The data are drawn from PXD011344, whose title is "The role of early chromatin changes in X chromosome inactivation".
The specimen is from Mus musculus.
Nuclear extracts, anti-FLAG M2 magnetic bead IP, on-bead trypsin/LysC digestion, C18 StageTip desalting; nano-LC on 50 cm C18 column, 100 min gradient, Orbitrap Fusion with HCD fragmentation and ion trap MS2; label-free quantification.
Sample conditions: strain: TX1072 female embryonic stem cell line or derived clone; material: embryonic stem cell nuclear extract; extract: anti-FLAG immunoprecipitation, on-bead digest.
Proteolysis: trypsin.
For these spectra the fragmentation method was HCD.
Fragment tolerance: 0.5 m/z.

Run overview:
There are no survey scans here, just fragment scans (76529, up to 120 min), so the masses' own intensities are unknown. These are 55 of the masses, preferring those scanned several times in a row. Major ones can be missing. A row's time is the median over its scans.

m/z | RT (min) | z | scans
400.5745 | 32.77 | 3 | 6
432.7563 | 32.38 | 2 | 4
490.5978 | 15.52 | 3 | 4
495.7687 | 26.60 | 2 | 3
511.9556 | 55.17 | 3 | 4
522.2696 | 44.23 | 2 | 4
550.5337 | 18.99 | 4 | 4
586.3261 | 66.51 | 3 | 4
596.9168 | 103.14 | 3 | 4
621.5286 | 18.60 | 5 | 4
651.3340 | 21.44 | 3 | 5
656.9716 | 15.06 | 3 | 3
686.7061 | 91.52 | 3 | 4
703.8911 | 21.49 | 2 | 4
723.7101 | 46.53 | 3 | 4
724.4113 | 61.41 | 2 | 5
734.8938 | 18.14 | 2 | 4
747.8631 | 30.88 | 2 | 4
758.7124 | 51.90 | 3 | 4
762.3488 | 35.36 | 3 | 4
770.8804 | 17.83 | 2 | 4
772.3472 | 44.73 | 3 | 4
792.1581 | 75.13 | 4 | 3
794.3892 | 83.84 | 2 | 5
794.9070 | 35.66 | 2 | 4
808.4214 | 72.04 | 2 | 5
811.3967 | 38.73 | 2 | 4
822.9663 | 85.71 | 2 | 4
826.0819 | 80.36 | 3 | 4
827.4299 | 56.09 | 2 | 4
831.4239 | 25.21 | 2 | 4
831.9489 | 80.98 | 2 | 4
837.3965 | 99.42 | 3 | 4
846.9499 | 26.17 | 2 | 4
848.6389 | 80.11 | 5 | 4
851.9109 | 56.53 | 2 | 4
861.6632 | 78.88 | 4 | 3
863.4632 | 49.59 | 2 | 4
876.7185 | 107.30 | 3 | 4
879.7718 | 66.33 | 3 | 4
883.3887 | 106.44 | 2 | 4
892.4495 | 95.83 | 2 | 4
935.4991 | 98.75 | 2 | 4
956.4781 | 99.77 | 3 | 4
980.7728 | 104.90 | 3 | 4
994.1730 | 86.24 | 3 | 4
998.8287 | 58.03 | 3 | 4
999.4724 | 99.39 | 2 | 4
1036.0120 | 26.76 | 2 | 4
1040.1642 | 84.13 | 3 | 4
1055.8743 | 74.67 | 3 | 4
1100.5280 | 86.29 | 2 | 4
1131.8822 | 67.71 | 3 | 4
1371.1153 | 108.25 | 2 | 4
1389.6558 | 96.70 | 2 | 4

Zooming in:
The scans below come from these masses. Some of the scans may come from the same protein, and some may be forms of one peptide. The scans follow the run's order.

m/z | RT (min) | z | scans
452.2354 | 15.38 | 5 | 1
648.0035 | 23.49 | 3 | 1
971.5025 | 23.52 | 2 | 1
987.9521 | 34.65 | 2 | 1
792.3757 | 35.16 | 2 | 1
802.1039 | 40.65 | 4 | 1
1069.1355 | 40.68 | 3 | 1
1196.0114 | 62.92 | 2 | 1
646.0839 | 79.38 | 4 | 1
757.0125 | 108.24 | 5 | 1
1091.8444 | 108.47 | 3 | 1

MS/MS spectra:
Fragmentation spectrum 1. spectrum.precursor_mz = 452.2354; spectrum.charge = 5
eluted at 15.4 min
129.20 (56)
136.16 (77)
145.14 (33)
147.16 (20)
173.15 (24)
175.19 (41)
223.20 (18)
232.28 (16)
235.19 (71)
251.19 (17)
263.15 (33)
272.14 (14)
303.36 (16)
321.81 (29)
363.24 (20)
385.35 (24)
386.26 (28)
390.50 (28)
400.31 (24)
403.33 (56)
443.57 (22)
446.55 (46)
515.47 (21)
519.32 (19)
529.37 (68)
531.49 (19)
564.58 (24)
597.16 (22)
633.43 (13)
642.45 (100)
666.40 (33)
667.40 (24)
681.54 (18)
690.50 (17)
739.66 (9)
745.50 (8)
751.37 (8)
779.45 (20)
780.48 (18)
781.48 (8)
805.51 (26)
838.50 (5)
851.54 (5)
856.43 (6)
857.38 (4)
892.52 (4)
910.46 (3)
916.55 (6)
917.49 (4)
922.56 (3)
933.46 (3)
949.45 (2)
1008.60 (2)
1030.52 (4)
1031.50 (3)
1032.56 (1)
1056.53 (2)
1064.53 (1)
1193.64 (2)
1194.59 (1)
Sequence: TANKDHLVNAYNHLFESKR - confident, 99%
From: Peptidyl-prolyl cis-trans isomerase FKBP3 (Fkbp3, Q62446)
Ions assigned: y1 175.19, y2 303.36, y4 519.32, y5 666.40, y6 779.45, y7 916.55, y8 1030.52, y9 1193.64, y12^2 739.66, b2 173.15, b10 1064.53, a2 145.14, a8 851.54, y6^2 or y3 390.50, imm(Y) 136.16, y7 13C 917.49, y8 13C 1031.50, y9 13C 1194.59

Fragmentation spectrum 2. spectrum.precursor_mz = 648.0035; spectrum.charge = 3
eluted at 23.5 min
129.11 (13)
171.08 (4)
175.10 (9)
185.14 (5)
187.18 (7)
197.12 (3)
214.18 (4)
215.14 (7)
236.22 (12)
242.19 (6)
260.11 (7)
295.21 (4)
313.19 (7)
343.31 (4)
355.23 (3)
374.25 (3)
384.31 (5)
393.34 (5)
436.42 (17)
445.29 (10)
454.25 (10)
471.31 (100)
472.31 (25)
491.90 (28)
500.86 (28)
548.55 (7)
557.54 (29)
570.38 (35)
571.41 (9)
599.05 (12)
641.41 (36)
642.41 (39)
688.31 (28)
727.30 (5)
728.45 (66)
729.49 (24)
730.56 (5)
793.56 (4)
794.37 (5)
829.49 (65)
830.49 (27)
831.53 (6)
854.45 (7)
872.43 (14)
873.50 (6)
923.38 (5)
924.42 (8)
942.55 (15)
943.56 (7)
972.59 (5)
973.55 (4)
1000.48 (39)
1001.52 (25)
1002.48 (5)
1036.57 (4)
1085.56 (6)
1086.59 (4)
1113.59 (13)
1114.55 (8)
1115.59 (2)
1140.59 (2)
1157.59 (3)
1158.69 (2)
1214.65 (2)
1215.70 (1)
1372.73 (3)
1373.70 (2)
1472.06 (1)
Sequence: VSREESPSQLTSAVPAQR - confident, 99%
From: Pleckstrin homology domain containing, family G (with RhoGef domain) member 1 (Plekhg1, A0A5F8MPP0)
Ions assigned: y1 175.10, y3 374.25, y4 471.31, y4^2 236.22, y5 570.38, y6 641.41, y7 728.45, y8 829.49, y9 942.55, y11 1157.59, b2 187.18, b3 343.31, b6 688.31, b7^2 393.34, b8 872.43, b9 1000.48, b9^2 500.86, b10 1113.59, b10^2 557.54, b11 1214.65, b13 1372.73, b8-H2O 854.45, b9-H2O^2 491.90, b11-H2O^2 599.05, b4-H2O or y4-NH3 454.25, y5 13C 571.41, y7 13C 729.49, y8 13C 830.49, b8 13C 873.50, y9 13C 943.56, b9 13C 1001.52, b10 13C 1114.55, y11 13C 1158.69, b11 13C 1215.70, b13 13C 1373.70

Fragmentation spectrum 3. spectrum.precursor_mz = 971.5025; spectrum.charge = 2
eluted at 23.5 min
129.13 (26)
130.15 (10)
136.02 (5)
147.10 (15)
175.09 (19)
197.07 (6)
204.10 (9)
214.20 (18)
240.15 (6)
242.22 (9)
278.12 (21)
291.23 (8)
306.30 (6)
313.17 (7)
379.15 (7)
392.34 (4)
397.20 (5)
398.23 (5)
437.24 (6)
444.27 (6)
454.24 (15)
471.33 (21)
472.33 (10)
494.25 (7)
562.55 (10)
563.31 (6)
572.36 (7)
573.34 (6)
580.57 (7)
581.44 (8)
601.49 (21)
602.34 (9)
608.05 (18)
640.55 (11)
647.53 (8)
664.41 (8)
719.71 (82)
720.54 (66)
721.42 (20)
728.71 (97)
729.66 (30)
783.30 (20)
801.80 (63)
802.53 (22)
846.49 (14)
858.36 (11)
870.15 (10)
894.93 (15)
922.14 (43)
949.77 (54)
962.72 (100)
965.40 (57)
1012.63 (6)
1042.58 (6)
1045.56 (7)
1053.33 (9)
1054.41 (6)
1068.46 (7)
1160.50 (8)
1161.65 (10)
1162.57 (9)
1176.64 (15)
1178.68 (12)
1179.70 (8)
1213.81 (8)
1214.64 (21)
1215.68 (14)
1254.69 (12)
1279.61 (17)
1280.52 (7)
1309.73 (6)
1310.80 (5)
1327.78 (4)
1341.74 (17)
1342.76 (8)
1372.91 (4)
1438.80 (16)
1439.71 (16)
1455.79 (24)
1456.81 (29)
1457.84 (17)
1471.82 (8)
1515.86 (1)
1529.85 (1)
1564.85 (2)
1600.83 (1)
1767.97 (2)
Same neutral mass as scan 2, at another charge and at about the same time. Recurring here: scan 2's b11, b13, y1 and y4.
Sequence: VSREESPSQLTSAVPAQR - probable, 90%
From: Pleckstrin homology domain containing, family G (with RhoGef domain) member 1 (Plekhg1, A0A5F8MPP0)
Ions assigned: y1 175.09, y4 471.33, y12 1254.69, y13 1341.74, y17^2 922.14, b4 472.33, b5 601.49, b11 1214.64, b11^2 608.05, b13 1372.91, b14 1471.82, b17 1767.97, a4 444.27, b4-H2O or y4-NH3 454.24, parent-H2O^2 962.72, b5 13C 602.34, b11 13C 1215.68, y13 13C 1342.76

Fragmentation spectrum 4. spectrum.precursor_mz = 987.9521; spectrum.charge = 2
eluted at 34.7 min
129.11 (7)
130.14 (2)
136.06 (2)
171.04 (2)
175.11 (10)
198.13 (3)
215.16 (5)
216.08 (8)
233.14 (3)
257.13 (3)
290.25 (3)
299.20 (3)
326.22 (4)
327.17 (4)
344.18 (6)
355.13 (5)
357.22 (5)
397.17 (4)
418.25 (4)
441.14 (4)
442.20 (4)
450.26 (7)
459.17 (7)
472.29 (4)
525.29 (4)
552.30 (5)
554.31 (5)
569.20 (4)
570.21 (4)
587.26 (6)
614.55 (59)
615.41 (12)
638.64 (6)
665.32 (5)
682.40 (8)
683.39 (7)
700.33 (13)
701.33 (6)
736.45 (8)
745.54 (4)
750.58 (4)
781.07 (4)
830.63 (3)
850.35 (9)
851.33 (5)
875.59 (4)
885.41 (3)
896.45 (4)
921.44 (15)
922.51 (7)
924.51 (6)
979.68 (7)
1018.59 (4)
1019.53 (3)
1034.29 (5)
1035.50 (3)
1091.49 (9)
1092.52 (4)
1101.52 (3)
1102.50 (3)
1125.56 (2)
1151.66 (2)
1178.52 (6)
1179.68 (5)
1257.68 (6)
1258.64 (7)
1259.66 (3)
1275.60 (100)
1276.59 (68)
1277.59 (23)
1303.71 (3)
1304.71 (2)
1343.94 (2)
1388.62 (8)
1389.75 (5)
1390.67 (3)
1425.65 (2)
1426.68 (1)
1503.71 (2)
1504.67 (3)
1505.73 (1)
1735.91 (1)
Sequence: GASQQDLPSGLANSCQQDR - confident, 99%
From: Pleckstrin homology domain containing, family G (with RhoGef domain) member 1 (Plekhg1, A0A5F8MPP0)
Ions assigned: y1 175.11, y2 290.25, y3 418.25, y6 736.45, y7 850.35, y8 921.44, y10 1091.49, y11 1178.52, y12 1275.60, y13 1388.62, y14 1503.71, b2 129.11, b3 216.08, b4 344.18, b5 472.29, b6 587.26, b7 700.33, b12 1125.56, y12-NH3 1258.64, b3-H2O 198.13, b4-H2O 326.22, b6-H2O 569.20, b6-NH3 570.21, b7-H2O 682.40, b10-NH3 924.51, b7 13C 701.33, y7 13C 851.33, y8 13C 922.51, y10 13C 1092.52, y11 13C 1179.68, y12-NH3 13C 1259.66, y12 13C 1276.59, y13 13C 1389.75

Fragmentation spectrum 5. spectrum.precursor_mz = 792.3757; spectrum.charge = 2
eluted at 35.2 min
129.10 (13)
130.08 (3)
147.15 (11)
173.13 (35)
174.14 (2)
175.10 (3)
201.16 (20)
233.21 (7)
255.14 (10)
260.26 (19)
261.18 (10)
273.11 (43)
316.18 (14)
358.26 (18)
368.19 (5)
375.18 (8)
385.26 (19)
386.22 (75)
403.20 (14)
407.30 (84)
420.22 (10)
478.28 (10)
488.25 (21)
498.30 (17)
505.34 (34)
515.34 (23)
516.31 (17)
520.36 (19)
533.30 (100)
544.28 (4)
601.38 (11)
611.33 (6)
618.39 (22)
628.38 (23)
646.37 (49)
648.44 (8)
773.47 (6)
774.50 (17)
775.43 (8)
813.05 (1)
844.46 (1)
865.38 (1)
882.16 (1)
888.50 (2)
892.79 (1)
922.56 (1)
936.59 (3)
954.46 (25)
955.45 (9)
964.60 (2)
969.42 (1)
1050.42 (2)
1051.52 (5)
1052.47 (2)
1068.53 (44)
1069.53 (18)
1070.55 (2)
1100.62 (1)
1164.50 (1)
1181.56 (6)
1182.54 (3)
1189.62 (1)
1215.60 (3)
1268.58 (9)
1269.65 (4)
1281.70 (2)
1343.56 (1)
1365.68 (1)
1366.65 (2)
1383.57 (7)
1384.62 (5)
Sequence: SLDSINYPSETETK - confident, 99%
From: Pleckstrin homology domain containing, family G (with RhoGef domain) member 1 (Plekhg1, A0A5F8MPP0)
Ions assigned: y1 147.15, y4 478.28, y8 954.46, y9 1068.53, y10 1181.56, y11 1268.58, y12 1383.57, b2 201.16, b3 316.18, b4 403.20, b5 516.31, y1-H2O 129.10, y7-H2O 773.47, y8-H2O 936.59, y9-H2O 1050.42, y9-NH3 1051.52, y12-H2O 1365.68, y12-NH3 1366.65, b4-H2O 385.26, b5-H2O 498.30, b11-H2O 1189.62, a2 173.13, a4 375.18, a5 488.25, y8 13C 955.45, y9-NH3 13C 1052.47, y9 13C 1069.53, y10 13C 1182.54, y11 13C 1269.65, y12 13C 1384.62

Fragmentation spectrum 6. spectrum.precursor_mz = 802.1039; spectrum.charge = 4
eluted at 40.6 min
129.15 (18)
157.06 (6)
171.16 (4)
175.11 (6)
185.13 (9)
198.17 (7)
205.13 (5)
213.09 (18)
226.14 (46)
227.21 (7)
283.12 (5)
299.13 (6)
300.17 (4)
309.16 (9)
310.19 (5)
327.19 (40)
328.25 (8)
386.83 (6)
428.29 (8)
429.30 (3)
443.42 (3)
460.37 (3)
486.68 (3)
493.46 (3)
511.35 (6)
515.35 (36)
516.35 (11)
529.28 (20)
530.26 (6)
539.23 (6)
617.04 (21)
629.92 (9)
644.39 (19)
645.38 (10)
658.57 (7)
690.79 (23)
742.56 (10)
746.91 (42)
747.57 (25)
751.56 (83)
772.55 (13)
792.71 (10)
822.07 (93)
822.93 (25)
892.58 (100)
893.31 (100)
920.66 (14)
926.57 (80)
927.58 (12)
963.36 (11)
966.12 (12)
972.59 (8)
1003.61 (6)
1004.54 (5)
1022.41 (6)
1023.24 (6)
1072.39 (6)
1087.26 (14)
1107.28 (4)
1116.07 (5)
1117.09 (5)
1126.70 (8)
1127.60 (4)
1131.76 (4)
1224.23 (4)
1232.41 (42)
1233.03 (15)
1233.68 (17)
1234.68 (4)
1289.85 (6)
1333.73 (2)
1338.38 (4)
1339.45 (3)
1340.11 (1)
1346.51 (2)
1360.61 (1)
Sequence: SDPQTPDPDCSDSICSHSTPYSLKEPVSGR - confident, 99%
From: Pleckstrin homology domain containing, family G (with RhoGef domain) member 1 (Plekhg1, A0A5F8MPP0)
Ions assigned: y5 515.35, y6 644.39, y7 772.55, y7^2 386.83, y8^2 443.42, y9 972.59, y11^2 617.04, y12 1333.73, y23^2 1233.03, b3 300.17, b4 428.29, b5 529.28, b12^2 629.92, b27^3 963.36, y1-H2O 157.06, y23-H2O^2 1224.23, b2-H2O 185.13, b5-H2O 511.35, b17^2 or y25^3 893.31, b4 13C 429.30, y5 13C 516.35, b5 13C 530.26, y6 13C 645.38

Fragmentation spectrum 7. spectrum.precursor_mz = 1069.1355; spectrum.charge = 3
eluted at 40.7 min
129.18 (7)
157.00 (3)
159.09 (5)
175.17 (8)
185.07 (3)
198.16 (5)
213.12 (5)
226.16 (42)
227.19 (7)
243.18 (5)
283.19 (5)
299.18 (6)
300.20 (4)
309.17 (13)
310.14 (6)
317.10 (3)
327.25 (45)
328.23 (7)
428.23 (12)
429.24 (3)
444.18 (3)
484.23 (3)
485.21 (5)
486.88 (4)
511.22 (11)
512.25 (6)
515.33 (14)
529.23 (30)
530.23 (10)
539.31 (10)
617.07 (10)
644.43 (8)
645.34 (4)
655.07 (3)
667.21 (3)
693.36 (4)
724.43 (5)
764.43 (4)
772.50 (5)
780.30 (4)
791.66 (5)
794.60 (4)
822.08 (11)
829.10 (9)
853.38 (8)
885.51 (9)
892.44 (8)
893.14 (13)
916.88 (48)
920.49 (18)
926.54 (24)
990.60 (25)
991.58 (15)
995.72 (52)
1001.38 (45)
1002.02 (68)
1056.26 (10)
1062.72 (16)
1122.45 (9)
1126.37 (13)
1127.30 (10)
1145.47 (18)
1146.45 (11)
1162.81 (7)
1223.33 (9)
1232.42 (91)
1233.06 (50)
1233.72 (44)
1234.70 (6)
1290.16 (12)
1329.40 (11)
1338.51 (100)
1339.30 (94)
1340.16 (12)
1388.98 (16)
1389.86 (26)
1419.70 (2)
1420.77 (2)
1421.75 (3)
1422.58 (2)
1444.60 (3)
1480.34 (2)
The same neutral mass as scan 6, in a different charge state and at about the same time. The peaks in common include that scan's b4, b5, y5, y6, y11^2 and y23^2.
Sequence: SDPQTPDPDCSDSICSHSTPYSLKEPVSGR - confident, 99%
From: Pleckstrin homology domain containing, family G (with RhoGef domain) member 1 (Plekhg1, A0A5F8MPP0)
Ions assigned: y1 175.17, y5 515.33, y6 644.43, y8 885.51, y9^2 486.88, y11^2 617.07, y13 1420.77, y23^2 1233.06, y26^2 1389.86, y28^3 1002.02, b4 428.23, b5 529.23, b10 1056.26, b2-H2O 185.07, b5-H2O 511.22, b7-NH3 724.43, b11-NH3 1126.37, y25^3 or b17^2 893.14, b4 13C 429.24, b5 13C 530.23, y6 13C 645.34, y13 13C 1421.75

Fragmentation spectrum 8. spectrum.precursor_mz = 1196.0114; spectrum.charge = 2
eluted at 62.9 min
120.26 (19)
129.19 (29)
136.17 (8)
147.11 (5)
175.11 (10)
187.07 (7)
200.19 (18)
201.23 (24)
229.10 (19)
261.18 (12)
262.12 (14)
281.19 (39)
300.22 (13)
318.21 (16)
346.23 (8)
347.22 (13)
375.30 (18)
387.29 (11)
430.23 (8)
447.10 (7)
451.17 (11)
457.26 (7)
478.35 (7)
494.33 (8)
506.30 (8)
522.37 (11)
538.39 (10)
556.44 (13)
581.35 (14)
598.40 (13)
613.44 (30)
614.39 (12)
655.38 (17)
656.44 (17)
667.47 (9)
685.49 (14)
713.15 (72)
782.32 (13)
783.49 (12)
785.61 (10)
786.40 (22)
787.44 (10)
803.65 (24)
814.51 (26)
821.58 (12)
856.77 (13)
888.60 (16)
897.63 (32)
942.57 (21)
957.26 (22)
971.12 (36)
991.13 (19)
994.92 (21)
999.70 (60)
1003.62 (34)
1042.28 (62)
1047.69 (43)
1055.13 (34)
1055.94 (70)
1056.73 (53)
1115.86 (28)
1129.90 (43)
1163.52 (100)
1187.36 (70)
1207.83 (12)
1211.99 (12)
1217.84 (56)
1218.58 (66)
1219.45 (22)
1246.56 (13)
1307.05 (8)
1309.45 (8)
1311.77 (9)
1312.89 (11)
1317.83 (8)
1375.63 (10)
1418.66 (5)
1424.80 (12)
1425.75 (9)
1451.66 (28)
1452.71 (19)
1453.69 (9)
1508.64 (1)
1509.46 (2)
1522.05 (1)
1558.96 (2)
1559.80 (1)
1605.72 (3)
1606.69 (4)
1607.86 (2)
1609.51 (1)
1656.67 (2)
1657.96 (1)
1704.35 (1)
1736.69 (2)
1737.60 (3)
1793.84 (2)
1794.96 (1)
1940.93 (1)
Sequence: VEAKKEESEESEDDMGFGLFD - confident, 99%
From: Large ribosomal subunit protein P1 (Rplp1, P47955)
Ions assigned: y2 281.19, y4 451.17, y5 598.40, y6 655.38, y7 786.40, b2 229.10, b3 300.22, b5 556.44, b6 685.49, b7 814.51, b11 1246.56, b12 1375.63, b14 1605.72, b14^2 803.65, b15 1736.69, b16 1793.84, b16^2 897.63, b17 1940.93, b17^2 971.12, b18^2 999.70, b19^2 1055.94, b20^2 1129.90, b5-H2O 538.39, b6-H2O 667.47, a2 201.23, parent-H2O^2 1187.36, imm(F) 120.26, y7 13C 787.44, b16 13C 1794.96

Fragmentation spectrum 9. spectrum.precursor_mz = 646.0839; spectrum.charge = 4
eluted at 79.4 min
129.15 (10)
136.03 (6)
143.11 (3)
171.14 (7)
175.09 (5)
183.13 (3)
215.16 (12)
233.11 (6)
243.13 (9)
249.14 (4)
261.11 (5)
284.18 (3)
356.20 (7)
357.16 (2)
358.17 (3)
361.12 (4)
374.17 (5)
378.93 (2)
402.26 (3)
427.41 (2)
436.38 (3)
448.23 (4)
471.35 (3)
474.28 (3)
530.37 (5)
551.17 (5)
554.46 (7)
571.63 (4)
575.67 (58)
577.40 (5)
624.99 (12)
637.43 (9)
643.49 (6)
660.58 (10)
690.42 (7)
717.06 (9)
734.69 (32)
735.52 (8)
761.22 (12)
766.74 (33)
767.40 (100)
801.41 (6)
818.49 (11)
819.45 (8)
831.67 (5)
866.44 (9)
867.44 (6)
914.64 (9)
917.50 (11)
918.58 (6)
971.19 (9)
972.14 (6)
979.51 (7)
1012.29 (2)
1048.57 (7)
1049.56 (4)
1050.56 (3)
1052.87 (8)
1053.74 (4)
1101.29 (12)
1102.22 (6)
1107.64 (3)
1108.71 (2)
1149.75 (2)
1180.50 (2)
Sequence: LGLPPYLTACKDSDKLNDYLWR - confident, 99%
From: Pleckstrin homology domain containing, family G (with RhoGef domain) member 1 (Plekhg1, A0A5F8MPP0)
Ions assigned: y1 175.09, y2 361.12, y3 474.28, y4 637.43, y6 866.44, y7 979.51, y8 1107.64, y15^2 914.64, y16^2 971.19, y17^2 1052.87, y18^2 1101.29, y18^3 734.69, y19^2 1149.75, y19^3 766.74, b2 171.14, b3 284.18, a2 143.11, imm(Y) 136.03, y6 13C 867.44, y8 13C 1108.71

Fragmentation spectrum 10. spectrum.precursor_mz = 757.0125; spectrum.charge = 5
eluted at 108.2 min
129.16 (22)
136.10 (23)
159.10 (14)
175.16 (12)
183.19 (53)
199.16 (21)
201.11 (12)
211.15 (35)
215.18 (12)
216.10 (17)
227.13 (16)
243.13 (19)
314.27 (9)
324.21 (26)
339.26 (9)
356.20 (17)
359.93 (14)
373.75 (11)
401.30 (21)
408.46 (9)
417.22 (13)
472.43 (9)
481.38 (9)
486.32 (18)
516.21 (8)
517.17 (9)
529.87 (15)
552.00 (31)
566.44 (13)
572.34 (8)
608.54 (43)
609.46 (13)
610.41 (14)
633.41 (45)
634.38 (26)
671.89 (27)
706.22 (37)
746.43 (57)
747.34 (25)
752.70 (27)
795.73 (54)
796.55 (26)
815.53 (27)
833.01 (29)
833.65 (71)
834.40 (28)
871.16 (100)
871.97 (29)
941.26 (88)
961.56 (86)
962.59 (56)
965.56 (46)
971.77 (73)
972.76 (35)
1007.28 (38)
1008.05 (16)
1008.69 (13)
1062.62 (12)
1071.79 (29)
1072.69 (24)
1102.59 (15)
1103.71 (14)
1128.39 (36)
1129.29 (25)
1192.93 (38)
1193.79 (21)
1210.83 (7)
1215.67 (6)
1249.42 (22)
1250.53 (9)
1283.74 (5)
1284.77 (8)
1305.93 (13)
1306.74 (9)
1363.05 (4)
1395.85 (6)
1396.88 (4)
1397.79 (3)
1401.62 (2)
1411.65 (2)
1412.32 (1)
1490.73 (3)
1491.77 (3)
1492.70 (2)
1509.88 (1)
Sequence: SREIFLSQPILLELEAPLKICGDIHGQYTDLLR - confident, 99%
From: Serine/threonine-protein phosphatase PP1-beta catalytic subunit (Ppp1cb, P62141)
Ions assigned: y1 175.16, y3 401.30, y4 516.21, y8 965.56, y9 1102.59, y9^2 552.00, y10 1215.67, y10^2 608.54, y13 1490.73, y17^2 971.77, y18^2 1007.28, y18^3 671.89, y19^2 1071.79, y20^2 1128.39, y20^3 752.70, y21^2 1192.93, y21^3 795.73, y22^2 1249.42, y23^2 1305.93, y23^3 871.16, y25^3 941.26, b4 486.32, b5 633.41, b6 746.43, b6^2 373.75, b7^2 417.22, b8 961.56, b8^2 481.38, b9^2 529.87, b11 1284.77, b23^2 1283.74, y19-H2O^2 1062.62, b2-NH3 227.13, b3-NH3 356.20, b7-H2O 815.53, b13-NH3 1509.88, a2 216.10, imm(Y) 136.10, b6 13C 747.34, b8 13C 962.59

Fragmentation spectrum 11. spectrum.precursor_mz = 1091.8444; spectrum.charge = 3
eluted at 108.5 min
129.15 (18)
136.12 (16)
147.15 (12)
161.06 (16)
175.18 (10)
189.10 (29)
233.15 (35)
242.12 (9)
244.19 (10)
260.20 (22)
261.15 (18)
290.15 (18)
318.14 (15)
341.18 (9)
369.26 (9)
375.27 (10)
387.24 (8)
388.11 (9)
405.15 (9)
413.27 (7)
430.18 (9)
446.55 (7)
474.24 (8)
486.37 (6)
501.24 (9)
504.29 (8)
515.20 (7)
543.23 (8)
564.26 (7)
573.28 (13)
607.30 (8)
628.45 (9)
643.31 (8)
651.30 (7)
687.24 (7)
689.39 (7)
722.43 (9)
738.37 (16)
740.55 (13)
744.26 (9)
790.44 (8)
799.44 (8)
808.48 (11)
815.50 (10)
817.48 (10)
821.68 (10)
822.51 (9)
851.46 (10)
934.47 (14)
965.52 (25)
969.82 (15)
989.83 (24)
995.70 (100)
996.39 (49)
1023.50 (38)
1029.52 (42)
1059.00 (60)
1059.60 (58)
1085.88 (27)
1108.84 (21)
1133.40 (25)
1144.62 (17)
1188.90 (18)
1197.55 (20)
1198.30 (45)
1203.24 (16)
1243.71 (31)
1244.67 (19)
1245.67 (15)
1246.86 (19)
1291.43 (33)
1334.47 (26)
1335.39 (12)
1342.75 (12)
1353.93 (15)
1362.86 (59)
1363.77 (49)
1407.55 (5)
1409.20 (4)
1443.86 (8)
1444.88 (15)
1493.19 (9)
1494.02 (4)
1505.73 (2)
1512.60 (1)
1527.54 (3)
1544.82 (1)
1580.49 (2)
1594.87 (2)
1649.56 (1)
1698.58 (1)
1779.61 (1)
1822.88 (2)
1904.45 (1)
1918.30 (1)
Sequence: GMTPYGSSVELTIDDIDHVYDNISFEDLK - confident, 99%
From: Pleckstrin homology domain containing, family G (with RhoGef domain) member 1 (Plekhg1, A0A5F8MPP0)
Ions assigned: y1 147.15, y2 260.20, y3 375.27, y4 504.29, y5 651.30, y6 738.37, y7 851.46, y8 965.52, y10 1243.71, y11 1342.75, y12^2 740.55, y13 1594.87, y15 1822.88, y16^2 969.82, y19^2 1133.40, y20^2 1197.55, y23^2 1334.47, y24^2 1362.86, y26^2 1493.19, y26^3 995.70, y27^3 1029.52, b2 189.10, b3 290.15, b4 387.24, b6 607.30, y1-H2O 129.15, y2-H2O 242.12, y4-H2O 486.37, b4-H2O 369.26, b22-H2O^2 1203.24, a2 161.06, parent-H2O^3 1085.88, imm(Y) 136.12, y10 13C 1244.67

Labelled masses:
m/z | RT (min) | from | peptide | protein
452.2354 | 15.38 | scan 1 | TANKDHLVNAYNHLFESKR | Fkbp3
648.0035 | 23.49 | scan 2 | VSREESPSQLTSAVPAQR | Plekhg1
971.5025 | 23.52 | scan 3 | VSREESPSQLTSAVPAQR | Plekhg1
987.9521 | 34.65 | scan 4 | GASQQDLPSGLANSCQQDR | Plekhg1
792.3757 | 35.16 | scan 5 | SLDSINYPSETETK | Plekhg1
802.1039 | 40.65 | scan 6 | SDPQTPDPDCSDSICSHSTPYSLKEPVSGR | Plekhg1
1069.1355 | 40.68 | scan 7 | SDPQTPDPDCSDSICSHSTPYSLKEPVSGR | Plekhg1
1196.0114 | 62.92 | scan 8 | VEAKKEESEESEDDMGFGLFD | Rplp1
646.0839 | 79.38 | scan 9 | LGLPPYLTACKDSDKLNDYLWR | Plekhg1
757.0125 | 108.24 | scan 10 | SREIFLSQPILLELEAPLKICGDIHGQYTDLLR | Ppp1cb
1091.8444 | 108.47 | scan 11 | GMTPYGSSVELTIDDIDHVYDNISFEDLK | Plekhg1

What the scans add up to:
- Scans 2, 3, 4, 5, 6, 7, 9 and 11: 6 peptides of Pleckstrin homology domain containing, family G (with RhoGef domain) member 1 (Plekhg1, A0A5F8MPP0). These scans cover residues 563-580, 727-755, 1278-1291, 1302-1320 and 1388-1439 of its 1465 residues.